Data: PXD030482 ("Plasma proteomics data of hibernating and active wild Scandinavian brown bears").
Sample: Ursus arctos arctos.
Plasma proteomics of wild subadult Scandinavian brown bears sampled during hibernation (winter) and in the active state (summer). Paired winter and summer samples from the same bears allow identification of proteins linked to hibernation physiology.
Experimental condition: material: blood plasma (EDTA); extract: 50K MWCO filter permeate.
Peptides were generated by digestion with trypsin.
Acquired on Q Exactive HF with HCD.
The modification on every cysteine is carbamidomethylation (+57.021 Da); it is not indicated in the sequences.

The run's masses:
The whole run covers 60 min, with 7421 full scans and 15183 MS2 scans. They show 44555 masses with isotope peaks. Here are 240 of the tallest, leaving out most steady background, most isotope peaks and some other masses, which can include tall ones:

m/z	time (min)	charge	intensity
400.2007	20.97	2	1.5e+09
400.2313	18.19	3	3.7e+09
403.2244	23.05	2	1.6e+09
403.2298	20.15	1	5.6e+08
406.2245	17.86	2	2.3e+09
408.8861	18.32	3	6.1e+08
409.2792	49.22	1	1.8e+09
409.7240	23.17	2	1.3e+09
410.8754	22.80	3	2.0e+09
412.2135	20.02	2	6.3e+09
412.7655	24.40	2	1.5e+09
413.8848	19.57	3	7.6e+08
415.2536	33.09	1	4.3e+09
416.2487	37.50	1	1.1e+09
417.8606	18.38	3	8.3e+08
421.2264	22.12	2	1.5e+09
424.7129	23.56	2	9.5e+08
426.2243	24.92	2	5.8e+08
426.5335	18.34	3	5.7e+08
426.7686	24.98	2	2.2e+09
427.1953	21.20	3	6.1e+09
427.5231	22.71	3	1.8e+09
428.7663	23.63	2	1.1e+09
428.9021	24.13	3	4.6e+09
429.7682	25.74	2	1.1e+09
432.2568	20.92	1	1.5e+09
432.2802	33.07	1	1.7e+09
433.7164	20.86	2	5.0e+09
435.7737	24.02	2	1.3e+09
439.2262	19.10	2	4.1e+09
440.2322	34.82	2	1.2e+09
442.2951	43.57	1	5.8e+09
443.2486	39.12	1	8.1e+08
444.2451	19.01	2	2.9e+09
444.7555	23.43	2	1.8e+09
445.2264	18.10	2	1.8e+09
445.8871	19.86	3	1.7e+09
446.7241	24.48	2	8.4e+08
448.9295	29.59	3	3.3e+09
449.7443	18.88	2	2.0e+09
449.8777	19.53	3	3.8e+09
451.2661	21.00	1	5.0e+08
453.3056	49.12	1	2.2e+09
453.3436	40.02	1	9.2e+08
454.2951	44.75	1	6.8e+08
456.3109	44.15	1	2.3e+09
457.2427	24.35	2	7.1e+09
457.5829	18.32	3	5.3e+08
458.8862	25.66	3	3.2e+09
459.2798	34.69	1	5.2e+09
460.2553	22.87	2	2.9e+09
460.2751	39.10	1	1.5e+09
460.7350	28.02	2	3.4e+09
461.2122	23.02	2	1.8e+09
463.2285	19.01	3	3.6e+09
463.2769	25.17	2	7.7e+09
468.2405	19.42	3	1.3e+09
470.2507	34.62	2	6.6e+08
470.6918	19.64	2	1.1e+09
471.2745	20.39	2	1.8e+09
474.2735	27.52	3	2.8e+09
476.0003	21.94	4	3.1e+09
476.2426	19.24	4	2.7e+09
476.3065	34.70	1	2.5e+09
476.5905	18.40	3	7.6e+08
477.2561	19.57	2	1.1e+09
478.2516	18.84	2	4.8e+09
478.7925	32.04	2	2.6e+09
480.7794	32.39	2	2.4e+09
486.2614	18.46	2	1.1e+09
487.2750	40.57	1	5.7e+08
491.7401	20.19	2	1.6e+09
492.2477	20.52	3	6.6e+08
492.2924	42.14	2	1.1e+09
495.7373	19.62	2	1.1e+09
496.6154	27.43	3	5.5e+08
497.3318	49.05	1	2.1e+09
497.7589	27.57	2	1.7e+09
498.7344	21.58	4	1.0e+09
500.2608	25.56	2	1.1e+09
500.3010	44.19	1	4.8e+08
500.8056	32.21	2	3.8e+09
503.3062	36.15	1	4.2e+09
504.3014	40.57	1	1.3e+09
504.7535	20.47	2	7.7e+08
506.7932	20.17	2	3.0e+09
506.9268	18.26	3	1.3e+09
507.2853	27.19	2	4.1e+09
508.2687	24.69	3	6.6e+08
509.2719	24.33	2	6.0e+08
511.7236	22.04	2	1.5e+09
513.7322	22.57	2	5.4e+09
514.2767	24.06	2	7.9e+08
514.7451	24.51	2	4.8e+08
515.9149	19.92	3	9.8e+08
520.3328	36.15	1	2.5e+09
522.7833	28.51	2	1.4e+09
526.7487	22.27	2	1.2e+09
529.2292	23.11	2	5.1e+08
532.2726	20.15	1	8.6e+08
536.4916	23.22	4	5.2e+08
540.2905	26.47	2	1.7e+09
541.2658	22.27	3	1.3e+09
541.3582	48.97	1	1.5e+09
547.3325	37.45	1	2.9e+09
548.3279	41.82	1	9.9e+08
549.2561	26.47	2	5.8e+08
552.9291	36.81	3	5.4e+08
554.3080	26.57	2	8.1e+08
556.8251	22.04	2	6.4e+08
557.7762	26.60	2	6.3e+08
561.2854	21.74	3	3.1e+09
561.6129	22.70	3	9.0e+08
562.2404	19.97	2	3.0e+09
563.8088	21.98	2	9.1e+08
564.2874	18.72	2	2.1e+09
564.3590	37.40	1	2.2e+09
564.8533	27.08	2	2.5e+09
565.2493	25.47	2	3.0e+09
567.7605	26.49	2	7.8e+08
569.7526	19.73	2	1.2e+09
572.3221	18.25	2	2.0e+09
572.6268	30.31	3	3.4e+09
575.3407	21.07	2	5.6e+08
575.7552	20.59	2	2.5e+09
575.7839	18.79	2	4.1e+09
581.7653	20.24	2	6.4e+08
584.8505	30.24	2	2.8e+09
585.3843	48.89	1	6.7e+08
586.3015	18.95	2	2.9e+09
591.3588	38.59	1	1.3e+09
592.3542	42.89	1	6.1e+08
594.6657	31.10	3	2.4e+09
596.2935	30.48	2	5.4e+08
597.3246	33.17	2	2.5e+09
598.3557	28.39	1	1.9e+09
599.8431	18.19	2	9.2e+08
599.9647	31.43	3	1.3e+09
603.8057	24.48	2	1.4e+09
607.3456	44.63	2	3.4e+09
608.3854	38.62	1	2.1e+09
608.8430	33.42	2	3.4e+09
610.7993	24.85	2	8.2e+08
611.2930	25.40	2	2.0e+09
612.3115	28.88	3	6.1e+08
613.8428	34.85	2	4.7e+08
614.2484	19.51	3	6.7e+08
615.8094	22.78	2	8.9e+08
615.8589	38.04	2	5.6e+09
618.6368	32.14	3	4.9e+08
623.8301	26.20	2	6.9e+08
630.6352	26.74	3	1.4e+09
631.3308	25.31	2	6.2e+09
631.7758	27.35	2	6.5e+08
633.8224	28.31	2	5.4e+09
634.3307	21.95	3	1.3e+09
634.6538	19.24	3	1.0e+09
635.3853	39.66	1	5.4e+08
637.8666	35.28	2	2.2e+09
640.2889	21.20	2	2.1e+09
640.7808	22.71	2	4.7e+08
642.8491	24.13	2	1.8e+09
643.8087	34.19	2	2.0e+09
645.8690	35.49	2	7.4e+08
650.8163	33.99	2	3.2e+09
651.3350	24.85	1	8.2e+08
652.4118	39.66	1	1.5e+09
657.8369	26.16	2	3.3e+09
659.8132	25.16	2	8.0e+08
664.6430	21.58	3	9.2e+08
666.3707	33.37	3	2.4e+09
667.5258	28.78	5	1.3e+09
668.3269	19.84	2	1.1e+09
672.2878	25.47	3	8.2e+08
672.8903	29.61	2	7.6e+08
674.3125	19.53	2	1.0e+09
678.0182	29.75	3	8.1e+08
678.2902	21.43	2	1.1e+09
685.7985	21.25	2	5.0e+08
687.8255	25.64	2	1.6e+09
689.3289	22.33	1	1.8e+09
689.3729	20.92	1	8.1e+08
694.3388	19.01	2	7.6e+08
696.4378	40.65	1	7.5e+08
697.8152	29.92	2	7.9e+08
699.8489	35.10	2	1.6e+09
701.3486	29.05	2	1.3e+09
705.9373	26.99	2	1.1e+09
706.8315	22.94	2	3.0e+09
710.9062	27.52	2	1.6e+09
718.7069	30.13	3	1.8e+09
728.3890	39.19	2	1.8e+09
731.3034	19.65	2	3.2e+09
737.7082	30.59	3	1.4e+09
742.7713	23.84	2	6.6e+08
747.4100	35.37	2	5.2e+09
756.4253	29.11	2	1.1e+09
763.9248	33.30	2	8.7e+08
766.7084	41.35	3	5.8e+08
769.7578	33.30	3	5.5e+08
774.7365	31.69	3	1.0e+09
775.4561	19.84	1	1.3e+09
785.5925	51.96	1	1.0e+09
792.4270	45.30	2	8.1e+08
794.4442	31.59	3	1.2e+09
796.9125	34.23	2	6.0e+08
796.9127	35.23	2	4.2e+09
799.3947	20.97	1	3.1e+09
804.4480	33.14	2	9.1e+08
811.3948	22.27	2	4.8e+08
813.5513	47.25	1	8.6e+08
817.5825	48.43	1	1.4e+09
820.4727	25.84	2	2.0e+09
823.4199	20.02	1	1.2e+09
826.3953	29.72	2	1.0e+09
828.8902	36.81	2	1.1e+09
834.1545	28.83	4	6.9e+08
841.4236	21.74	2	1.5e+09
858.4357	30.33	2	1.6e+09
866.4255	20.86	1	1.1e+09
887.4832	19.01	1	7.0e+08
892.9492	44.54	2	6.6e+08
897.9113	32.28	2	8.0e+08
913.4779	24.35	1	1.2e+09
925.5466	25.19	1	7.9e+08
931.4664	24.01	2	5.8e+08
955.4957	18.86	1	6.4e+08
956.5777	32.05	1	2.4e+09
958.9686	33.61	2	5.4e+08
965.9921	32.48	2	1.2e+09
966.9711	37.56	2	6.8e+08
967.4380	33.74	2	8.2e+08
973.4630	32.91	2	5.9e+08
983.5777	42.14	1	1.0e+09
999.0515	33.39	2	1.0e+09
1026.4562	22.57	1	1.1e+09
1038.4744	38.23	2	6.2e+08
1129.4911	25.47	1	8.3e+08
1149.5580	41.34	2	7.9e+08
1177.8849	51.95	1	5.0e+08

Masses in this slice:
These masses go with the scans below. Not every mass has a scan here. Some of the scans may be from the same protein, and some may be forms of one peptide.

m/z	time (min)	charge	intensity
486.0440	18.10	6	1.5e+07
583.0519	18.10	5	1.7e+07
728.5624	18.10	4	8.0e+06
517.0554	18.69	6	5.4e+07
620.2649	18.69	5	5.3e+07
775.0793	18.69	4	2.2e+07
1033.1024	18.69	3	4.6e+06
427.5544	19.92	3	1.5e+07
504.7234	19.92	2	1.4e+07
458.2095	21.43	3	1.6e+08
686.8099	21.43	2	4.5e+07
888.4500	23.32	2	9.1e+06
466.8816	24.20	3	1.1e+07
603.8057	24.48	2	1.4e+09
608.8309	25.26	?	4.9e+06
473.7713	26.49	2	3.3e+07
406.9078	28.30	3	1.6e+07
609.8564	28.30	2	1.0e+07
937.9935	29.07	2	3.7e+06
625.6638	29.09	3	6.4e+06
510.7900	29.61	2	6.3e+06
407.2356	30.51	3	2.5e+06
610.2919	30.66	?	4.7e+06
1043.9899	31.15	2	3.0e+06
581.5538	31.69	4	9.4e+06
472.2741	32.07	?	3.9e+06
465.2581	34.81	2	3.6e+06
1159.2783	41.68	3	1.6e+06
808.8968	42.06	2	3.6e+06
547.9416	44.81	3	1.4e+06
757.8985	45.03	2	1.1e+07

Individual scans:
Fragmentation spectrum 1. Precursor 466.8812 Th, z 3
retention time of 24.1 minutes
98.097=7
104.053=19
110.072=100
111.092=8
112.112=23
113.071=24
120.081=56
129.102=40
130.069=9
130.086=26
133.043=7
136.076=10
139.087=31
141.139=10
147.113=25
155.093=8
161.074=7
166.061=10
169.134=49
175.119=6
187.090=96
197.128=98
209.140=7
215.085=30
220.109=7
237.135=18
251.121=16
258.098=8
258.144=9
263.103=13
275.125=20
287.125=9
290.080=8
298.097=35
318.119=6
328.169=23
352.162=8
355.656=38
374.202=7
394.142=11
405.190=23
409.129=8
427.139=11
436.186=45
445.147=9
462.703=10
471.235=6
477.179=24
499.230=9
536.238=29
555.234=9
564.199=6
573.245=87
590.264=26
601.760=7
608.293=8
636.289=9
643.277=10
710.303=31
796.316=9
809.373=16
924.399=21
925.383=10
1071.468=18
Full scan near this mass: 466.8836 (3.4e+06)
Peak identities: y1 (147.11) | y3 (436.19) | y4 (573.25) | y4++ (287.13) | y5 (710.30) | y5++ (355.66) | y6 (809.37) | y6++ (405.19) | y7 (924.40) | y7++ (462.70) | y8 (1071.47) | y8++ (536.24) | y9++ (601.76) | b2 (197.13) | b3 (328.17) | b5 (590.26) | y1-H2O (129.10) | y1-NH3 (130.09) | y2-H2O (258.14) | y2-NH3++ (130.07) | y4-H2O (555.23) | a1 (112.11) | a2 (169.13) | int(VH-CO) (209.14) | int(VH) (237.14) | int(FD) (263.10) | int(HH) (275.13) | int(CE) (290.08) | int(HC) (298.10) | int(DVH) (352.16) | int(MFD) (394.14) | int(HCE-H2O) (409.13) | int(HCE) (427.14) | int(FDVH) (499.23) | int(HHCE) (564.20) | M immonium (104.05) | H immonium (110.07) | F immonium (120.08) | C(cam) immonium (133.04)
Peptide call: [Delta:H(2)C(2)]-LGMFDVHHCEK
Probability: 75%
Not ruled out: anything else (25%)
From: Alpha-1-antitrypsin (LOC103669781, A0A384CND2, Ursus maritimus), if the peptide is right

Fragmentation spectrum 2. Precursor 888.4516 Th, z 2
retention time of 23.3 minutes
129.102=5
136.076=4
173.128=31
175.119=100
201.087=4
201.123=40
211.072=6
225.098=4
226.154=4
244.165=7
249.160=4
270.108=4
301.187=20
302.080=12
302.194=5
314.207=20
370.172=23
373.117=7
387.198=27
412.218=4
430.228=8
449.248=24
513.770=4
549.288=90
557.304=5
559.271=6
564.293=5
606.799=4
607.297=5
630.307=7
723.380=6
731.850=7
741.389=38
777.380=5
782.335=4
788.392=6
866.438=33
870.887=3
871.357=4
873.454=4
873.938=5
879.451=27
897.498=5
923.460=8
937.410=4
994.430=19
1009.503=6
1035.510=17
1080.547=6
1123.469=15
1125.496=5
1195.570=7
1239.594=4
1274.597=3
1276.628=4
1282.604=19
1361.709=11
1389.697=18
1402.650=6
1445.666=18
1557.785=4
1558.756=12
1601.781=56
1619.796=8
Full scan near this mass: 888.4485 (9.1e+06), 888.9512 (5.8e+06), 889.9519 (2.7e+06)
Peak identities: y1 (175.12) | y3 (387.20) | y5 (557.30) | y7 (741.39) | y8 (897.50) | y8++ (449.25) | y11++ (606.80) | y13++ (731.85) | y14++ (788.39) | b2 (201.12) | b3 (314.21) | b5 (564.29) | b9 (1035.51) | b12 (1276.63) | b13 (1389.70) | b15 (1601.78) | y3-NH3 (370.17) | y7-H2O (723.38) | y10-H2O (1080.55) | y11-NH3 (1195.57) | y12-NH3 (1282.60) | y13-NH3 (1445.67) | y14-H2O (1557.79) | y14-NH3 (1558.76) | b12-NH3++ (630.31) | a2 (173.13) | a13 (1361.71) | prec-H2O++ (879.45) | Y immonium (136.08) | y11++ isotope (607.30)
Peptide call: TVIYSNSNRPSGIPDR
Probability: 75%
Not ruled out: anything else (25%)

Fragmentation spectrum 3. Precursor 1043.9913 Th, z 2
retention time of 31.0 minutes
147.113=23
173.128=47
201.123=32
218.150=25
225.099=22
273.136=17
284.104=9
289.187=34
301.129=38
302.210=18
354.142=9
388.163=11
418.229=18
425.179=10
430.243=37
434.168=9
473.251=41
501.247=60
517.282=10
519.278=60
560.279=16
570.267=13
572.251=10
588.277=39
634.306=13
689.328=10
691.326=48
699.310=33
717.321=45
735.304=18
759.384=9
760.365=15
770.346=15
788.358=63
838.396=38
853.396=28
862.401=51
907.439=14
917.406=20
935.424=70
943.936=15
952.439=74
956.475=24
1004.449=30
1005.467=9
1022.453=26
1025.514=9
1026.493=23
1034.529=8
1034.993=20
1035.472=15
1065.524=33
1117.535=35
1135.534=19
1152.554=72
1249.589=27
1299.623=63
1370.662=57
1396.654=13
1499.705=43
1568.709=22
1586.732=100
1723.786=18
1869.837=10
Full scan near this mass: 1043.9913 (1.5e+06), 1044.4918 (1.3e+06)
Peak identities: y1 (147.11) | y2 (218.15) | y3 (289.19) | y4 (418.23) | y5 (519.28) | y6 (634.31) | y7 (691.33) | y8 (838.40) | y9 (952.44) | y10 (1065.52) | y11 (1152.55) | y12 (1299.62) | y13 (1370.66) | y14 (1499.71) | y15 (1586.73) | y16 (1723.79) | y16++ (862.40) | y17++ (943.94) | b2 (201.12) | b4 (501.25) | b5 (588.28) | b6 (717.32) | b7 (788.36) | b8 (935.42) | b9 (1022.45) | b10 (1135.53) | b11 (1249.59) | b12 (1396.65) | b14 (1568.71) | b17 (1869.84) | y16-H2O++ (853.40) | b5-H2O (570.27) | b6-H2O (699.31) | b7-H2O (770.35) | b9-H2O (1004.45) | b10-H2O (1117.54) | a2 (173.13) | a4 (473.25) | a5 (560.28) | a6 (689.33) | a7 (760.37) | prec-H2O++ (1034.99) | prec-NH3++ (1035.47) | int(HS) (225.10) | int(YH-CO) (273.14) | int(YH) (301.13) | int(HSE) (354.14) | int(YHS) (388.16) | int(HSEA) (425.18) | int(NFGD) (434.17)
Peptide call: SLYHSEAFSINFGDTEAAK
Probability: 99%
From: Alpha-1-antitrypsin (LOC103669781, A0A384CND2, Ursus maritimus)

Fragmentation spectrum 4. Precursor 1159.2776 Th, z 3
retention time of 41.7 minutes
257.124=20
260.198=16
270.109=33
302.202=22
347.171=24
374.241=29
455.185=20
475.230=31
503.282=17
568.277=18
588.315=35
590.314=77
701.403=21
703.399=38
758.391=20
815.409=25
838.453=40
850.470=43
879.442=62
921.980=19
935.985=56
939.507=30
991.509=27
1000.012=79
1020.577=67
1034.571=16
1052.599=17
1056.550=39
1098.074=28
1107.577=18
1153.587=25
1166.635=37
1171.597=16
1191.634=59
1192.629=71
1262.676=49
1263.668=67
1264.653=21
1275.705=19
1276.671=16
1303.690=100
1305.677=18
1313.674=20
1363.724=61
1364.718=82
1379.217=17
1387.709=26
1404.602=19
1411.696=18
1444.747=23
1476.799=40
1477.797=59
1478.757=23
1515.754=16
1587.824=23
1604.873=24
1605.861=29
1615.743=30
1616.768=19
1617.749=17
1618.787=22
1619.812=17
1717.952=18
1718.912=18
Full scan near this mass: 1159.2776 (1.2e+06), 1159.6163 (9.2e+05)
Peak identities: y2 (260.20) | y3 (374.24) | y4 (503.28) | y5 (590.31) | y6 (703.40) | y7 (850.47) | y9 (1020.58) | y11 (1191.63) | y12 (1262.68) | y13 (1363.72) | y14 (1476.80) | y15 (1604.87) | y16 (1717.95) | y25++ (1387.71) | b3 (347.17) | b4 (475.23) | b5 (588.32) | b6 (701.40) | b7 (838.45) | b8 (939.51) | b9 (1052.60) | b10 (1166.64) | b11 (1303.69) | b13 (1515.75) | b13++ (758.39) | b14++ (815.41) | b15++ (879.44) | b16++ (935.99) | b17++ (1000.01) | b18++ (1056.55) | y15-NH3 (1587.82) | y25-NH3++ (1379.22) | b9-H2O (1034.57) | b17-NH3++ (991.51) | b19-H2O++ (1098.07) | a11 (1275.71) | int(QQ) (257.12) | int(PDNQ) (455.19) | int(PDNQL) (568.28) | y11 isotope (1192.63) | y13 isotope (1364.72) | y14 isotope (1477.80)
Peptide call: AFQQLLHTLNHPDNQLQLTAGNGLFISENIK via the M+1 peak
Probability: 85%
Not ruled out: anything else (15%)
From: Alpha-1-antitrypsin (LOC103669781, A0A384CND2, Ursus maritimus)

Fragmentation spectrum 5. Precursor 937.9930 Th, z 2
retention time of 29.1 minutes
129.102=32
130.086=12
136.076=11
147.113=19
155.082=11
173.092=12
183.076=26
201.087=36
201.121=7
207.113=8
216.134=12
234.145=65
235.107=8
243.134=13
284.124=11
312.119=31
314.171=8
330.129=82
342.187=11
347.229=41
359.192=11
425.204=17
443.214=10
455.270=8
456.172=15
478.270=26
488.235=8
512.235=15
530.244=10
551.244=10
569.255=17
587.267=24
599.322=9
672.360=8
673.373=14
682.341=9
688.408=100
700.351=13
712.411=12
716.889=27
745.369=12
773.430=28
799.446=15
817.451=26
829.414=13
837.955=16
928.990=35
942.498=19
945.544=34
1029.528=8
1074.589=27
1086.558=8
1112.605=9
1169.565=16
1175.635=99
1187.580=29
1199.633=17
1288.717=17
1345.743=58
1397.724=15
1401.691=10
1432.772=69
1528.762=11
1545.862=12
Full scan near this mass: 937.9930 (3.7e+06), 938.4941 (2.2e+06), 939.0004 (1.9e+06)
Peak identities: y1 (147.11) | y2 (234.15) | y3 (347.23) | y4 (478.27) | y6 (688.41) | y7 (817.45) | y8 (945.54) | y9 (1074.59) | y10 (1175.64) | y11 (1288.72) | y12 (1345.74) | y12++ (673.37) | y13 (1432.77) | y13++ (716.89) | y14 (1545.86) | y14++ (773.43) | y15++ (837.96) | b2 (201.09) | b3 (330.13) | b4 (443.21) | b5 (530.24) | b6 (587.27) | b7 (700.35) | b11 (1187.58) | b13 (1397.72) | b14 (1528.76) | y1-H2O (129.10) | y1-NH3 (130.09) | y2-H2O (216.13) | y7-H2O (799.45) | b2-H2O (183.08) | b3-H2O (312.12) | b4-H2O (425.20) | b5-H2O (512.24) | b6-H2O (569.26) | b7-H2O (682.34) | b11-H2O (1169.57) | a2 (173.09) | a7 (672.36) | prec-H2O++ (928.99) | int(EL) (243.13) | int(AEL) (314.17) | int(PLM) (342.19) | int(TEK) (359.19) | int(PLML) (455.27) | int(TEKE) (488.24)
Peptide call: EAELSGITEKEPLMLSK
Probability: 99%
From: Alpha-1-antitrypsin (LOC103669781, A0A384CND2, Ursus maritimus)

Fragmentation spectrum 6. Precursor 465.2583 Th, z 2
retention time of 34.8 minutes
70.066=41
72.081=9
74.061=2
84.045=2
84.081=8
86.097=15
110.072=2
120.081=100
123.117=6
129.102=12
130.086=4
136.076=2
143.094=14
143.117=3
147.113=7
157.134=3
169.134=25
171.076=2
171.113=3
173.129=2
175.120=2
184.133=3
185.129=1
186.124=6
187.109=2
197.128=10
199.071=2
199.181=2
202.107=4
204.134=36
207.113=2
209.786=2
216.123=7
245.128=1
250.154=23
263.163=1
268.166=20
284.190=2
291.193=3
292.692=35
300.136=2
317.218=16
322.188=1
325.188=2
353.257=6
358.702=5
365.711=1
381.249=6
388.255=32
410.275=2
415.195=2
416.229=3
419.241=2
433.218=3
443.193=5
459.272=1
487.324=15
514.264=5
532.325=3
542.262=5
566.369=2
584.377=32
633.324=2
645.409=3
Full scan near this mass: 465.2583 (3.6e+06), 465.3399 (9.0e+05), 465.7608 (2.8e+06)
Peak identities: y1 (147.11) | y2 (204.13) | y3 (317.22) | y4 (388.26) | y5 (487.32) | y6 (584.38) | y6++ (292.69) | b2 (199.07) | b4 (443.19) | b5 (542.26) | y1-H2O (129.10) | y1-NH3 (130.09) | y2-H2O (186.12) | y2-NH3 (187.11) | a1 (84.05) | a2 (171.08) | a4 (415.20) | a5 (514.26) | int(VA-CO) (143.12) | int(AI-CO) (157.13) | int(PV-CO) (169.13) | int(VA) (171.11) | int(AI) (185.13) | int(PV) (197.13) | int(FP) (245.13) | int(PVA) (268.17) | int(PVAI) (381.25) | P immonium (70.07) | V immonium (72.08) | K-NH3 immonium (84.08) | L/I immonium (86.10) | F immonium (120.08)
Peptide call: [Gln->pyro-Glu]-QSFPVAIGK
Probability: 99%
From: Sushi domain-containing protein (A0A452V4K9, Ursus maritimus)

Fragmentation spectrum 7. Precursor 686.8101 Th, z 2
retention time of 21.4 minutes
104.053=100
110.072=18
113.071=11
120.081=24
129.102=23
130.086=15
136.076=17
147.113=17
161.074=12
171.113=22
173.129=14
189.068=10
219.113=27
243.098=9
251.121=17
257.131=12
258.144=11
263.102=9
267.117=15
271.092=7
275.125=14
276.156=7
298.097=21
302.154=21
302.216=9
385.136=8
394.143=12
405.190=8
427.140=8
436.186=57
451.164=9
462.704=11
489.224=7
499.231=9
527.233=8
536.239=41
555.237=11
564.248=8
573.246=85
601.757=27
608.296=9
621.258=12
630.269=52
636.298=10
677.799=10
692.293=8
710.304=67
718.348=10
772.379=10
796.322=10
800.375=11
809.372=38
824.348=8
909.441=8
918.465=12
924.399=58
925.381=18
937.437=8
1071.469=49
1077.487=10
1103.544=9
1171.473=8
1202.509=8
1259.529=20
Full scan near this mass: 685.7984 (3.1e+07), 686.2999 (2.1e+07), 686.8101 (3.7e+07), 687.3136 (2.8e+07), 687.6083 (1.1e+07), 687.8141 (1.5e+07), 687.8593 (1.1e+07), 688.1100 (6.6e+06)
Peak identities: y1 (147.11) | y2 (276.16) | y3 (436.19) | y4 (573.25) | y5 (710.30) | y6 (809.37) | y6++ (405.19) | y7 (924.40) | y7++ (462.70) | y8 (1071.47) | y8++ (536.24) | y9 (1202.51) | y9++ (601.76) | y10 (1259.53) | y10++ (630.27) | b2 (171.11) | b3 (302.15) | b5 (564.25) | b7 (800.38) | b8 (937.44) | y1-H2O (129.10) | y1-NH3 (130.09) | y2-H2O (258.14) | y4-H2O (555.24) | y5-H2O (692.29) | y8-H2O++ (527.23) | y10-H2O++ (621.26) | a7 (772.38) | a8 (909.44) | prec-H2O++ (677.80) | int(GM-CO) (161.07) | int(GM) (189.07) | int(FD) (263.10) | int(HH) (275.13) | int(HC) (298.10) | int(MFD) (394.14) | int(HCE) (427.14) | int(GMFD) (451.16) | int(DVHH) (489.22) | int(FDVH) (499.23) | M immonium (104.05) | H immonium (110.07) | F immonium (120.08)
Peptide call: LGMFDVHHCEK
Probability: 99%
From: Alpha-1-antitrypsin (LOC103669781, A0A384CND2, Ursus maritimus)

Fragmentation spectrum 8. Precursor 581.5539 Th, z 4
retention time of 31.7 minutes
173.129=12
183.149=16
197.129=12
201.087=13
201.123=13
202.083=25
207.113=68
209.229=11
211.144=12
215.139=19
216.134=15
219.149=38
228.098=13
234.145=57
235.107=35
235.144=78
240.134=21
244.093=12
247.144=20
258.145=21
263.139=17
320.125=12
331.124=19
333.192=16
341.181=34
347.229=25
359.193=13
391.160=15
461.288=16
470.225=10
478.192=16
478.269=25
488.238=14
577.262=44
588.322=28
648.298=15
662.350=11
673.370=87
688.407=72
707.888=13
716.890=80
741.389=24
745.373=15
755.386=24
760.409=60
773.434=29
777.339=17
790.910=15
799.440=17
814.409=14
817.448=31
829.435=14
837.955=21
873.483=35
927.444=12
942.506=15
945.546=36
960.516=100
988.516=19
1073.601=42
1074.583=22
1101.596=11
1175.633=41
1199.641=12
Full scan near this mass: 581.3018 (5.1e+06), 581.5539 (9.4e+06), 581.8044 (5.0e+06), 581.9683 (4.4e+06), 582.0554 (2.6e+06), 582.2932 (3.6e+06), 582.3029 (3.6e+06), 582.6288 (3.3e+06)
Peak identities: y2 (234.15) | y3 (347.23) | y4 (478.27) | y6 (688.41) | y7 (817.45) | y8 (945.55) | y9 (1074.58) | y10 (1175.63) | y10++ (588.32) | y12++ (673.37) | y13++ (716.89) | y14++ (773.43) | y15++ (837.96) | b2 (247.14) | b5 (577.26) | b6 (648.30) | b7 (777.34) | y2-H2O (216.13) | y7-H2O (799.44) | y13-H2O++ (707.89) | y15-NH3++ (829.44) | a2 (219.15) | int(LS-CO) (173.13) | int(PL-CO) (183.15) | int(IT-H2O) (197.13) | int(EA) (201.09) | int(LS) (201.12) | int(SN) (202.08) | int(FS-CO) (207.11) | int(PL) (211.14) | int(IT) (215.14) | int(FS) (235.11) | int(EK-H2O) (240.13) | int(NE) (244.09) | int(EK) (258.15) | int(SNE) (331.12) | int(TEK-H2O) (341.18) | int(TEK) (359.19) | int(FSNE) (478.19) | int(TEKE) (488.24)
Peptide call: VFSNEAELSGITEKEPLMLSK via the M+1 peak
Probability: 99%
From: Alpha-1-antitrypsin (LOC103669781, A0A384CND2, Ursus maritimus)

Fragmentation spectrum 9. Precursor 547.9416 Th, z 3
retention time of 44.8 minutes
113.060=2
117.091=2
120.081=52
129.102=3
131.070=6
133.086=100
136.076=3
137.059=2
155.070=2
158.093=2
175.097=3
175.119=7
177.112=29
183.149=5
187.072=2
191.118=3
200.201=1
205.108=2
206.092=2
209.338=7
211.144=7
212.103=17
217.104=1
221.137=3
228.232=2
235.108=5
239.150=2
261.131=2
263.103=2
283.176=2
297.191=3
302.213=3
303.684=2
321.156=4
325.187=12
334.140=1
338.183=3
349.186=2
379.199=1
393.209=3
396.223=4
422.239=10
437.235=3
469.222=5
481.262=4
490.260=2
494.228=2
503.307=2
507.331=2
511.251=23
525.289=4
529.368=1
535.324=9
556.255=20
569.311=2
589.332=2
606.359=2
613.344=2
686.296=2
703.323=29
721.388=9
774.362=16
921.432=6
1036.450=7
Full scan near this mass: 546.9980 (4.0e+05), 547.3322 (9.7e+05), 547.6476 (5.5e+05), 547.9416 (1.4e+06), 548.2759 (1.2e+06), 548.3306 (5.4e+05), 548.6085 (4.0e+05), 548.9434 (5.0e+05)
Peak identities: y1 (175.12) | y2 (338.18) | y3 (469.22) | y4 (556.26) | y5 (703.32) | y6 (774.36) | y7 (921.43) | y8 (1036.45) | b2 (211.14) | b4 (422.24) | b5 (535.32) | b6 (606.36) | b7 (721.39) | y1-NH3 (158.09) | y2-NH3 (321.16) | y5-NH3 (686.30) | b6-NH3 (589.33) | a2 (183.15) | a5 (507.33) | int(AD) (187.07) | int(PN) (212.10) | int(FS) (235.11) | int(DF) (263.10) | int(PNL) (325.19) | int(ADF) (334.14) | int(APNL) (396.22) | int(PNLAD) (511.25) | F immonium (120.08) | Y immonium (136.08)
Peptide call: [Delta:H(2)C(2)]-IAPNLADFAFSMYR
Probability: 85%
Not ruled out: anything else (15%)
From: Alpha-1-antitrypsin (LOC103669781, A0A384CND2, Ursus maritimus)

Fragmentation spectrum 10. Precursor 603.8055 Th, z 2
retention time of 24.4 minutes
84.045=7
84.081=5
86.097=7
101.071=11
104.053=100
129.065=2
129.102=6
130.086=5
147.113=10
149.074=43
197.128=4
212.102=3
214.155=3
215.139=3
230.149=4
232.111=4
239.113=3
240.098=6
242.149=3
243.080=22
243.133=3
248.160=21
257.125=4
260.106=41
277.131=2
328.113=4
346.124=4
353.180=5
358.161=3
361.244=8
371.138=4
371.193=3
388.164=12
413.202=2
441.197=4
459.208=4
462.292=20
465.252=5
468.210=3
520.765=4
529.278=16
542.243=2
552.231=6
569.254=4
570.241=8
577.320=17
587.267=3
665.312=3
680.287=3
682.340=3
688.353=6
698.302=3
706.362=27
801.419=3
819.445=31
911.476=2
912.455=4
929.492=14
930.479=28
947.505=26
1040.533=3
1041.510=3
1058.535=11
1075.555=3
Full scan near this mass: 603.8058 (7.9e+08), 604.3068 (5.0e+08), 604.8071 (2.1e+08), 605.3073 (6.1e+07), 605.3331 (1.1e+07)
Peak identities: y1 (147.11) | y2 (248.16) | y3 (361.24) | y4 (462.29) | y5 (577.32) | y6 (706.36) | y7 (819.45) | y8 (947.51) | y9 (1075.56) | b2 (260.11) | b3 (388.16) | y1-H2O (129.10) | y1-NH3 (130.09) | y2-H2O (230.15) | y6-H2O (688.35) | y8-H2O (929.49) | y8-NH3 (930.48) | y8-H2O++ (465.25) | y9-NH3 (1058.54) | y9-H2O++ (529.28) | b2-NH3 (243.08) | b3-NH3 (371.14) | a2 (232.11) | int(TL-H2O) (197.13) | int(QL-CO) (214.16) | int(TL) (215.14) | int(QL) (242.15) | int(LE) (243.13) | int(QQ) (257.13) | int(EDT-H2O) (328.11) | int(EDT) (346.12) | int(QLE-H2O) (353.18) | int(LED) (358.16) | int(QLE) (371.19) | int(LEDT) (459.21) | E-H2O immonium (84.05) | K-NH3 immonium (84.08) | L/I immonium (86.10) | Q immonium (101.07) | M immonium (104.05)
Peptide call: MQQLEDTLTK
Probability: 99%
From: Alpha-1-antitrypsin (LOC103669781, A0A384CND2, Ursus maritimus)

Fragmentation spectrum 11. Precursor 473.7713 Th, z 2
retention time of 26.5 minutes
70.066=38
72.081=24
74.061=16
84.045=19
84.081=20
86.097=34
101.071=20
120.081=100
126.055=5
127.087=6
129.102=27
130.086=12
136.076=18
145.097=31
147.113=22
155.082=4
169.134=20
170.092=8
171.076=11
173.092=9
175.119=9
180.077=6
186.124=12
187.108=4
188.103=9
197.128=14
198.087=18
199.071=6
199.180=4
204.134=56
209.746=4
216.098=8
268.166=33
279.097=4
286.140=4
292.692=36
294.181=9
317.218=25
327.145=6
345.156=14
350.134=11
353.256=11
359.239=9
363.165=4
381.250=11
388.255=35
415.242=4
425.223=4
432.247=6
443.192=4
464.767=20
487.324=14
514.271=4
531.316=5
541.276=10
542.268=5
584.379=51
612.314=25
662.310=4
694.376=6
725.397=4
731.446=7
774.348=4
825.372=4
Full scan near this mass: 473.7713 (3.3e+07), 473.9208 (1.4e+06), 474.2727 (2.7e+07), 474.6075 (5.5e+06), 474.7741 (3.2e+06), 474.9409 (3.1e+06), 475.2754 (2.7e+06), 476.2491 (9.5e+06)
Relative to scan 6, the neutral mass is about 17.03 Da heavier. Shared peaks include that scan's y1, y2, y3, y4, y5, y6 and y6++. Moved by the same mass: that scan's b2 to 216.10.
Peak identities: y1 (147.11) | y2 (204.13) | y3 (317.22) | y4 (388.26) | y5 (487.32) | y6 (584.38) | y6++ (292.69) | y7 (731.45) | b2 (216.10) | b3 (363.17) | y1-H2O (129.10) | y1-NH3 (130.09) | y2-H2O (186.12) | y2-NH3 (187.11) | b2-H2O (198.09) | b2-NH3 (199.07) | b3-H2O (345.16) | b4-NH3 (443.19) | b5-H2O (541.28) | b6-H2O (612.31) | b7-H2O (725.40) | a1 (101.07) | a2 (188.10) | prec-H2O++ (464.77) | int(PV-CO) (169.13) | int(PV) (197.13) | int(PVA) (268.17) | int(PVAI) (381.25) | P immonium (70.07) | V immonium (72.08) | Q-NH3 immonium (84.05) | K-NH3 immonium (84.08) | L/I immonium (86.10) | F immonium (120.08)
Peptide call: QSFPVAIGK
Probability: 99%
From: Sushi domain-containing protein (A0A452V4K9, Ursus maritimus)

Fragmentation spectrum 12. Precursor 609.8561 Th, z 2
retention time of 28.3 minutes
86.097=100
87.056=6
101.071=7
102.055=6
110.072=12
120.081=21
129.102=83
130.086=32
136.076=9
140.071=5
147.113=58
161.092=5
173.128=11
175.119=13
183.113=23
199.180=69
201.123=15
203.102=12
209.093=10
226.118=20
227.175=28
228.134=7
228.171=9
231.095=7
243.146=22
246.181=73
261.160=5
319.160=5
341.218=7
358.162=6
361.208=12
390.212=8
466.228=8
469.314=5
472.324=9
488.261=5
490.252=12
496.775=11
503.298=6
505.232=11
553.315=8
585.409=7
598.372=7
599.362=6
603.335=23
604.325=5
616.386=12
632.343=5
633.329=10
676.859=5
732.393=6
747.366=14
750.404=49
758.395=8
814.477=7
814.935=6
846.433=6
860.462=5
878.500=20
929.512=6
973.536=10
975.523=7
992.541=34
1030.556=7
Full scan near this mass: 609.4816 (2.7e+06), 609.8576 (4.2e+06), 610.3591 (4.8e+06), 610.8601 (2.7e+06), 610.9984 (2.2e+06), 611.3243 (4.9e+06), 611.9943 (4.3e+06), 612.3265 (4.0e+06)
Peak identities: y1 (147.11) | y2 (246.18) | y3 (361.21) | y4 (490.25) | y5 (603.34) | y6 (750.40) | y7 (878.50) | y8 (992.54) | y8++ (496.78) | y9++ (553.32) | b2 (227.18) | b3 (341.22) | b4 (469.31) | b5 (616.39) | b8 (973.54) | y1-H2O (129.10) | y1-NH3 (130.09) | y2-H2O (228.17) | y6-H2O (732.39) | y8-NH3 (975.52) | y8-NH3++ (488.26) | b5-H2O (598.37) | a2 (199.18) | int(LN) (228.13) | int(NK) (243.15) | int(FL) (261.16) | int(LED) (358.16) | int(NKF) (390.21) | int(LNKF) (503.30) | int(FLED) (505.23) | L/I immonium (86.10) | N immonium (87.06) | E immonium (102.06) | F immonium (120.08)
Peptide call: LLNKFLEDVK
Probability: 99%
From: Alpha-1-antitrypsin (LOC103669781, A0A384CND2, Ursus maritimus)

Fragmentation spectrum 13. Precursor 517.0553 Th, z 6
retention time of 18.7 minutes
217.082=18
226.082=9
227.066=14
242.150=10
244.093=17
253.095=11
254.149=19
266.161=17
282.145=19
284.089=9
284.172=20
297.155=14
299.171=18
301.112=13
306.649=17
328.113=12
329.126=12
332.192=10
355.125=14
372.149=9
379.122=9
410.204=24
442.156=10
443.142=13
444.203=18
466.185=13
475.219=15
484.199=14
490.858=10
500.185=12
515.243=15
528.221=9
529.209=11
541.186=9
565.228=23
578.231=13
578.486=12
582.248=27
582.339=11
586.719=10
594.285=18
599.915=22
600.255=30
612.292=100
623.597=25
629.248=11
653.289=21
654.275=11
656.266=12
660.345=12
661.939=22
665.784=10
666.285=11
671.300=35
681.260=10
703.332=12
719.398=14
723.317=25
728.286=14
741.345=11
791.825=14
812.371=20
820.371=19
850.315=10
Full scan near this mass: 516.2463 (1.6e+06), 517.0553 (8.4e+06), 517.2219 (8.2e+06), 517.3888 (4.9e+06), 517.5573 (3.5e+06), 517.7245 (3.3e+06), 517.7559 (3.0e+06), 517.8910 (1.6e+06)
Peak identities: y2 (284.17) | y3 (444.20) | y4 (515.24) | y5 (612.29) | y5++ (306.65) | y7 (812.37) | y8++ (475.22) | y11++ (665.78) | y13++ (791.83) | y13+++ (528.22) | y15+++ (599.92) | y16+++ (623.60) | y17+++ (661.94) | b7 (671.30) | y2-H2O (266.16) | b3-H2O (282.15) | b4-H2O (410.20) | b6-H2O (582.25) | b7-H2O (653.29) | b7-NH3 (654.28) | int(DT) (217.08) | int(LQ) (242.15) | int(QD) (244.09) | int(HD) (253.10) | int(GLQ) (299.17) | int(PAC) (329.13) | int(QGDA) (372.15) | int(PACH) (466.19) | y15+++ isotope (600.26) | y11++ isotope (666.29)
Peptide call: EGLQGDAVQDTDASQHDHEDHAEPACHK
Probability: 99%
From: Alpha-1-antitrypsin (LOC103669781, A0A384CND2, Ursus maritimus)

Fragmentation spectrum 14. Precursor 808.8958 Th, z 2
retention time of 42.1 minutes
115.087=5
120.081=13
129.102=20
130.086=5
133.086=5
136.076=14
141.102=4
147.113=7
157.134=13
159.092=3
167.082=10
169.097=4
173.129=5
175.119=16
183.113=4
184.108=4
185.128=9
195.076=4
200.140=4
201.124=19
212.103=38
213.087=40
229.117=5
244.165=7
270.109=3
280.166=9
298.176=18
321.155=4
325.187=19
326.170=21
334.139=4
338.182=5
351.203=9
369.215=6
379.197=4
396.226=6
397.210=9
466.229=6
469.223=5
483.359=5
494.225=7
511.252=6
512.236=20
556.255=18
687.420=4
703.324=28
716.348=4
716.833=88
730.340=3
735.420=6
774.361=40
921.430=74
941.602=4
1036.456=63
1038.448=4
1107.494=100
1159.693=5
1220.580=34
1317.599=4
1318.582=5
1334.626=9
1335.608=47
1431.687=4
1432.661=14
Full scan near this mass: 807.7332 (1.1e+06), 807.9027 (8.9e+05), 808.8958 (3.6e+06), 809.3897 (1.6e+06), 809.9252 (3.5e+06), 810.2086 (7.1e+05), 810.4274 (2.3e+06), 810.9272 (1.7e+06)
Relative to scan 9, this peptide measures about 25.03 Da lighter. The peaks in common include that scan's y1, y2, y3, y4, y5, y6, y7 and y8. Moved by the same mass: scan 9's b4 to 397.21.
Peak identities: y1 (175.12) | y2 (338.18) | y3 (469.22) | y4 (556.26) | y5 (703.32) | y6 (774.36) | y7 (921.43) | y8 (1036.46) | y9 (1107.49) | y10 (1220.58) | y11 (1335.61) | y12 (1432.66) | y12++ (716.83) | b2 (185.13) | b4 (397.21) | y2-NH3 (321.16) | y11-H2O (1317.60) | y11-NH3 (1318.58) | b4-H2O (379.20) | a2 (157.13) | a4 (369.22) | int(AP-CO) (141.10) | int(AP) (169.10) | int(N[Deamidated]L-CO) (201.12) | int(PN[Deamidated]) (213.09) | int(N[Deamidated]L) (229.12) | int(PN[Deamidated]L) (326.17) | int(ADF) (334.14) | int(PN[Deamidated]LAD) (512.24) | F immonium (120.08) | Y immonium (136.08)
Peptide call: IAPN[Deamidated]LADFAFSMYR
Probability: 98%
From: Alpha-1-antitrypsin (LOC103669781, A0A384CND2, Ursus maritimus)

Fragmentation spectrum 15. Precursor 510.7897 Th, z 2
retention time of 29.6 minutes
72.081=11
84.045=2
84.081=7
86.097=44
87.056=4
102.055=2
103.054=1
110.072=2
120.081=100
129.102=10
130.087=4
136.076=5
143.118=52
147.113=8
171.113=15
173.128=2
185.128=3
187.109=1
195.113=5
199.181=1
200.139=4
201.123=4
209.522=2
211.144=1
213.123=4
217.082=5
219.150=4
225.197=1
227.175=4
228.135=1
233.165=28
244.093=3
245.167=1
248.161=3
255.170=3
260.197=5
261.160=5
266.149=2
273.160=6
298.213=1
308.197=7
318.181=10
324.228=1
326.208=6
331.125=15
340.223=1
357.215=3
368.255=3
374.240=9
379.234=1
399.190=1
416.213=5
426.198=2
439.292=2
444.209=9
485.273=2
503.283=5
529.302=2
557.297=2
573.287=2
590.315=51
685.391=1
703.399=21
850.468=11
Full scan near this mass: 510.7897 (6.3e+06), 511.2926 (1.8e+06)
Peak identities: y1 (147.11) | y2 (260.20) | y3 (374.24) | y4 (503.28) | y5 (590.32) | y6 (703.40) | y7 (850.47) | b2 (171.11) | b3 (318.18) | y1-H2O (129.10) | y1-NH3 (130.09) | y3-NH3 (357.22) | y4-H2O (485.27) | y5-NH3 (573.29) | y6-H2O (685.39) | a2 (143.12) | int(IS-CO) (173.13) | int(NI-CO) (200.14) | int(IS) (201.12) | int(SE) (217.08) | int(NI) (228.14) | int(LF-CO) (233.17) | int(EN) (244.09) | int(LF) (261.16) | int(SEN) (331.13) | int(ISEN) (444.21) | E-H2O immonium (84.05) | K-NH3 immonium (84.08) | L/I immonium (86.10) | N immonium (87.06) | E immonium (102.06) | F immonium (120.08)
Peptide call: GLFISENIK
Probability: 99%
From: Alpha-1-antitrypsin (LOC103669781, A0A384CND2, Ursus maritimus)

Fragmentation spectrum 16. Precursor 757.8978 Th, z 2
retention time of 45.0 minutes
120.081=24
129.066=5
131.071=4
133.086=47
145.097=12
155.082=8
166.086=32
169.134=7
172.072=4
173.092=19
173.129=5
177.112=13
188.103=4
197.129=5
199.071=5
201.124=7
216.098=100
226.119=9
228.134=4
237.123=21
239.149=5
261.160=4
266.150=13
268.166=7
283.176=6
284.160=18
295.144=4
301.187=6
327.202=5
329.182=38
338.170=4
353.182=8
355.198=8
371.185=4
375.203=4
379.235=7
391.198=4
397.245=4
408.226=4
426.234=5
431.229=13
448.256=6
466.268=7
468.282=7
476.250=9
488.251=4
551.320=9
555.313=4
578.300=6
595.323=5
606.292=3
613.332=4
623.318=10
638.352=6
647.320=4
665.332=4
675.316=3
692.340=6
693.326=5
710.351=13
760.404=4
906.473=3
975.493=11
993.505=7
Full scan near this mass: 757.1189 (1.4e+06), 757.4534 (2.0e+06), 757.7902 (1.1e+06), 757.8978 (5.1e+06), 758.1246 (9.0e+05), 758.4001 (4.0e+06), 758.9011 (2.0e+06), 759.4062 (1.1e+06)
Peak identities: y1 (166.09) | y2 (237.12) | y3 (338.17) | b2 (216.10) | b3 (329.18) | b4 (476.25) | b5 (623.32) | b6 (710.35) | b8 (906.47) | b9 (993.51) | y4-H2O (391.20) | b2-NH3 (199.07) | b5-NH3 (606.29) | b6-H2O (692.34) | b6-NH3 (693.33) | b9-H2O (975.49) | a2 (188.10) | a3 (301.19) | a4 (448.26) | a5 (595.32) | int(AT-CO) (145.10) | int(AT-H2O) (155.08) | int(PV-CO) (169.13) | int(AT) (173.09) | int(SI-CO) (173.13) | int(PV) (197.13) | int(SI) (201.12) | int(NI) (228.13) | int(IF) (261.16) | int(SPV-H2O) (266.15) | int(SPV) (284.16) | int(FF) (295.14) | int(NIF) (375.20) | int(PVSI) (397.25) | int(IFF) (408.23) | int(FSPV) (431.23) | int(PVSIA) (468.28) | F immonium (120.08)
Peptide call: TNIFFSPVSIATAF
Probability: 99%
From: Alpha-1-antitrypsin (LOC103669781, A0A384CND2, Ursus maritimus)

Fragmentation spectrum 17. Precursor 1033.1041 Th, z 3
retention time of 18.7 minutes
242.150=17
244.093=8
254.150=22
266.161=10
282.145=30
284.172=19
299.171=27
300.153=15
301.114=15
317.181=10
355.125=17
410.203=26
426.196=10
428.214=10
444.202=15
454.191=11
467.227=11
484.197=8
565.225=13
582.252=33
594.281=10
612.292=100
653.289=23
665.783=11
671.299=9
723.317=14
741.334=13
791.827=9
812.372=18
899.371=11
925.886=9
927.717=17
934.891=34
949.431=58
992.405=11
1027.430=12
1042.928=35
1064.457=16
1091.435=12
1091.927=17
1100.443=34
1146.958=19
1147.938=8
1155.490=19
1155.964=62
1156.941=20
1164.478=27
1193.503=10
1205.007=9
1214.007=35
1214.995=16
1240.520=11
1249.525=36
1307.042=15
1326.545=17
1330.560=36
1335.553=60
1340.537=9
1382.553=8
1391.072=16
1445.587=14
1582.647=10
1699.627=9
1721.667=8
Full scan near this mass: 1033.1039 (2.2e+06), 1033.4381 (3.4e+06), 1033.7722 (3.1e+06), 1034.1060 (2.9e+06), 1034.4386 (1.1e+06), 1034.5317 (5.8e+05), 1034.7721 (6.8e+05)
Same neutral mass as scan 13, in a different charge state and at about the same time. Shared peaks include that scan's b7, y2, y3, y5, y7, y11++ and y13++.
Peak identities: y2 (284.17) | y3 (444.20) | y5 (612.29) | y6 (741.33) | y7 (812.37) | y8 (949.43) | y9 (1064.46) | y10 (1193.50) | y11 (1330.56) | y11++ (665.78) | y12 (1445.59) | y13 (1582.65) | y13++ (791.83) | y15++ (899.37) | y16++ (934.89) | y17++ (992.41) | y18++ (1042.93) | y19++ (1100.44) | y20++ (1164.48) | y21++ (1214.01) | y22++ (1249.53) | y23++ (1307.04) | y24++ (1335.55) | b3 (300.15) | b4 (428.21) | b7 (671.30) | y2-H2O (266.16) | y16-H2O++ (925.89) | y19-H2O++ (1091.44) | y19-NH3++ (1091.93) | y20-NH3++ (1155.96) | y21-H2O++ (1205.01) | y22-H2O++ (1240.52) | y24-H2O++ (1326.55) | y25-NH3++ (1391.07) | b3-H2O (282.15) | b4-H2O (410.20) | b5-H2O (467.23) | b6-H2O (582.25) | b7-H2O (653.29) | prec-NH3+++ (1027.43) | int(LQ) (242.15) | int(QD) (244.09) | int(GLQ) (299.17) | int(QGD) (301.11)
Peptide call: EGLQGDAVQDTDASQHDHEDHAEPACHK
Probability: 99%
From: Alpha-1-antitrypsin (LOC103669781, A0A384CND2, Ursus maritimus)

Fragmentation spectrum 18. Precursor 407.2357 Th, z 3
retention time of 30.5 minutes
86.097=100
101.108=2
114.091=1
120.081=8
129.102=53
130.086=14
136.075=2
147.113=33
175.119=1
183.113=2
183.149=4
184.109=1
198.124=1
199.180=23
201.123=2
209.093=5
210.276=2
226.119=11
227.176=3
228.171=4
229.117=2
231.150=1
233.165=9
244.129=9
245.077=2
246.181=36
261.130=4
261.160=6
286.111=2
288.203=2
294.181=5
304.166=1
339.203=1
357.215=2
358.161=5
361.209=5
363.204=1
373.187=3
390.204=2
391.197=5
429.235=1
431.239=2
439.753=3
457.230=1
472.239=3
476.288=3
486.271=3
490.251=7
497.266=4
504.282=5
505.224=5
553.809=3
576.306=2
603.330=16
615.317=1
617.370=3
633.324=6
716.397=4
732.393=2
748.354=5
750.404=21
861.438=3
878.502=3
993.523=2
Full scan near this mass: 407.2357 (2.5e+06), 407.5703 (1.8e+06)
Against scan 12, the neutral mass is about 0.99 Da heavier. Recurring here: that scan's b2, y1, y2, y3, y4, y5, y6 and y7. Shifted by that mass, divided by the ion's charge: scan 12's b5 to 617.37, y8 to 993.52, y8++ to 497.27, y9++ to 553.81.
Peak identities: y1 (147.11) | y2 (246.18) | y3 (361.21) | y4 (490.25) | y5 (603.33) | y6 (750.40) | y7 (878.50) | y7++ (439.75) | y8 (993.52) | y8++ (497.27) | y9++ (553.81) | b2 (227.18) | b5 (617.37) | y1-H2O (129.10) | y1-NH3 (130.09) | y2-H2O (228.17) | y4-H2O (472.24) | y6-H2O (732.39) | y7-NH3++ (431.24) | b6-NH3++ (357.22) | a2 (199.18) | int(LN[Deamidated]-CO) (201.12) | int(LN[Deamidated]) (229.12) | int(FL-CO) (233.17) | int(N[Deamidated]K) (244.13) | int(ED) (245.08) | int(FL) (261.16) | int(LED) (358.16) | int(FLE) (390.20) | int(N[Deamidated]KF) (391.20) | int(LEDV) (457.23) | int(LN[Deamidated]KF) (504.28) | L/I immonium (86.10) | K immonium (101.11) | F immonium (120.08)
Peptide call: LLN[Deamidated]KFLEDVK
Probability: 99%
From: Alpha-1-antitrypsin (LOC103669781, A0A384CND2, Ursus maritimus)

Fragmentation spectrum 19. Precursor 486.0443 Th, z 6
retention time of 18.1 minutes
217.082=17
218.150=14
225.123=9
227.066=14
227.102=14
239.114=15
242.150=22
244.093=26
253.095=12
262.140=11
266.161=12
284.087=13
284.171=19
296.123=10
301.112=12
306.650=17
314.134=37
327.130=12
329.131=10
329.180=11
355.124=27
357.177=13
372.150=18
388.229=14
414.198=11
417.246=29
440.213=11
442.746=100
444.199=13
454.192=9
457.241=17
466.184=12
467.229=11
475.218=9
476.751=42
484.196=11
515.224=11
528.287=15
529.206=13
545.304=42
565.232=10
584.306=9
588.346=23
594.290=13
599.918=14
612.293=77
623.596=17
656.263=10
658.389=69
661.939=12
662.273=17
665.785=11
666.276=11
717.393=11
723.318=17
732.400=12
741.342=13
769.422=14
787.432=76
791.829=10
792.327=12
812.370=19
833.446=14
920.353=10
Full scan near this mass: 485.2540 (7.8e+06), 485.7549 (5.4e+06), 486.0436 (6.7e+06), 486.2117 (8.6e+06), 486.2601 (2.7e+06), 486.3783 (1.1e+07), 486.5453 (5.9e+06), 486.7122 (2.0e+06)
Compared with scan 13, the neutral mass is about 186.07 Da lighter. Recurring here: scan 13's y5++, y7, y8++, y11++, y13++, y15+++, y16+++ and y17+++.
Peak identities: y2 (284.17) | y3 (444.20) | y5 (612.29) | y5++ (306.65) | y6 (741.34) | y7 (812.37) | y8++ (475.22) | y11++ (665.79) | y13++ (791.83) | y15+++ (599.92) | y16+++ (623.60) | y17+++ (661.94) | b2 (242.15) | b4 (414.20) | b6 (584.31) | y2-H2O (266.16) | y6-H2O (723.32) | b2-NH3 (225.12) | b5-H2O (467.23) | int(GDA) (244.09) | int(QGD) (301.11) | int(PAC) (329.13) | int(QGDA) (372.15) | int(PACH) (466.18) | y17+++ isotope (662.27) | y13++ isotope (792.33)
Peptide call: LQGDAVQDTDASQHDHEDHAEPACHK
Probability: 99%
From: Alpha-1-antitrypsin (LOC103669781, A0A384CND2, Ursus maritimus)

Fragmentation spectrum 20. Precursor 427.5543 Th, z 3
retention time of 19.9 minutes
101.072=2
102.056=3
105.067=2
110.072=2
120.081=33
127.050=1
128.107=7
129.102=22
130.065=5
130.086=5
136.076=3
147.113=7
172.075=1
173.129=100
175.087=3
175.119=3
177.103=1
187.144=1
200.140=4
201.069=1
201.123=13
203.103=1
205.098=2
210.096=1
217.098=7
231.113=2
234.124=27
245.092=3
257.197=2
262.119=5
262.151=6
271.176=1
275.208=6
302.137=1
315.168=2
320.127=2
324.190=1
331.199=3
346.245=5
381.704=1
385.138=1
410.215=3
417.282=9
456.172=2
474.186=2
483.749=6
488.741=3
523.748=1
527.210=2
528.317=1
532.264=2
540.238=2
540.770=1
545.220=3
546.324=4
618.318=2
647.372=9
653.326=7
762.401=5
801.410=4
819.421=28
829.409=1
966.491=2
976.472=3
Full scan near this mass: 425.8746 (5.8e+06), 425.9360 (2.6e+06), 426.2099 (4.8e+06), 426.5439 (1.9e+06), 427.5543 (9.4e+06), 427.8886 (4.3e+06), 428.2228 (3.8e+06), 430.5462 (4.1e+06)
Peak identities: y1 (147.11) | y2 (275.21) | y3 (346.25) | y4 (417.28) | y5 (546.32) | y6 (647.37) | y6++ (324.19) | y7 (762.40) | y7++ (381.70) | y8 (819.42) | y8++ (410.22) | y9 (966.49) | y9++ (483.75) | y10++ (540.77) | b2 (201.12) | b3 (315.17) | y1-H2O (129.10) | y1-NH3 (130.09) | y2-H2O (257.20) | y5-H2O (528.32) | y8-H2O (801.41) | a2 (173.13) | int(FG-CO) (177.10) | int(AK) (200.14) | int(FG) (205.10) | int(NF-CO) (234.12) | int(NF) (262.12) | int(AAK) (271.18) | int(TEA) (302.14) | int(FGD) (320.13) | E immonium (102.06) | F immonium (120.08)
Peptide call: SINFGDTEAAKK
Probability: 99%
From: Alpha-1-antitrypsin (LOC103669781, A0A384CND2, Ursus maritimus)

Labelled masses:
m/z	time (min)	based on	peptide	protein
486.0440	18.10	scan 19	LQGDAVQDTDASQHDHEDHAEPACHK	Alpha-1-antitrypsin (A0A384CND2)
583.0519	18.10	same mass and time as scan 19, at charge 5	LQGDAVQDTDASQHDHEDHAEPACHK	Alpha-1-antitrypsin (A0A384CND2)
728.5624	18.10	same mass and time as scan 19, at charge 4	LQGDAVQDTDASQHDHEDHAEPACHK	Alpha-1-antitrypsin (A0A384CND2)
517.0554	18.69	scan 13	EGLQGDAVQDTDASQHDHEDHAEPACHK	Alpha-1-antitrypsin (A0A384CND2)
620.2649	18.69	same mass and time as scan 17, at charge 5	EGLQGDAVQDTDASQHDHEDHAEPACHK	Alpha-1-antitrypsin (A0A384CND2)
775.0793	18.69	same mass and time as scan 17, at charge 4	EGLQGDAVQDTDASQHDHEDHAEPACHK	Alpha-1-antitrypsin (A0A384CND2)
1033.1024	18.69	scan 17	EGLQGDAVQDTDASQHDHEDHAEPACHK	Alpha-1-antitrypsin (A0A384CND2)
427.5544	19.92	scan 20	SINFGDTEAAKK	Alpha-1-antitrypsin (A0A384CND2)
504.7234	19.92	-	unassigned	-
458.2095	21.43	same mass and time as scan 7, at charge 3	LGMFDVHHCEK	Alpha-1-antitrypsin (A0A384CND2)
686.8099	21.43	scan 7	LGMFDVHHCEK	Alpha-1-antitrypsin (A0A384CND2)
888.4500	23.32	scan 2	TVIYSNSNRPSGIPDR (uncertain)	-
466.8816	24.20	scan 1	[Delta:H(2)C(2)]-LGMFDVHHCEK (uncertain)	Alpha-1-antitrypsin (A0A384CND2), if the peptide is right
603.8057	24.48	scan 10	MQQLEDTLTK	Alpha-1-antitrypsin (A0A384CND2)
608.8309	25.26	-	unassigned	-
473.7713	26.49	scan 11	QSFPVAIGK	Sushi domain-containing protein (A0A452V4K9)
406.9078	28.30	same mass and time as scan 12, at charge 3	LLNKFLEDVK	Alpha-1-antitrypsin (A0A384CND2)
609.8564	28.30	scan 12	LLNKFLEDVK	Alpha-1-antitrypsin (A0A384CND2)
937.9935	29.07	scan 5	EAELSGITEKEPLMLSK	Alpha-1-antitrypsin (A0A384CND2)
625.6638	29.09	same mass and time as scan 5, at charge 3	EAELSGITEKEPLMLSK	Alpha-1-antitrypsin (A0A384CND2)
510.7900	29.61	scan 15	GLFISENIK	Alpha-1-antitrypsin (A0A384CND2)
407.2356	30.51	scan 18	LLN[Deamidated]KFLEDVK	Alpha-1-antitrypsin (A0A384CND2)
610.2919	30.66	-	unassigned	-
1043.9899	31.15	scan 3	SLYHSEAFSINFGDTEAAK	Alpha-1-antitrypsin (A0A384CND2)
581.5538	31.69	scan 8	VFSNEAELSGITEKEPLMLSK via the M+1 peak	Alpha-1-antitrypsin (A0A384CND2)
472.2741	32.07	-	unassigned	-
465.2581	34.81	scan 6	[Gln->pyro-Glu]-QSFPVAIGK	Sushi domain-containing protein (A0A452V4K9)
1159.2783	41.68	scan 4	AFQQLLHTLNHPDNQLQLTAGNGLFISENIK via the M+1 peak	Alpha-1-antitrypsin (A0A384CND2)
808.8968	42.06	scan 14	IAPN[Deamidated]LADFAFSMYR	Alpha-1-antitrypsin (A0A384CND2)
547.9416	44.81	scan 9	[Delta:H(2)C(2)]-IAPNLADFAFSMYR	Alpha-1-antitrypsin (A0A384CND2)
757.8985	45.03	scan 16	TNIFFSPVSIATAF	Alpha-1-antitrypsin (A0A384CND2)

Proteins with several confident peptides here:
- Scans 3, 4, 5, 7, 8, 9, 10, 12, 13, 14, 15, 16, 17, 18, 19 and 20: 13 peptides of Alpha-1-antitrypsin (LOC103669781, A0A384CND2, Ursus maritimus). These scans cover residues 25-66, 75-88, 122-182, 251-261, 287-296 and 338-358 of its 421 residues. Scan 1 may belong here too.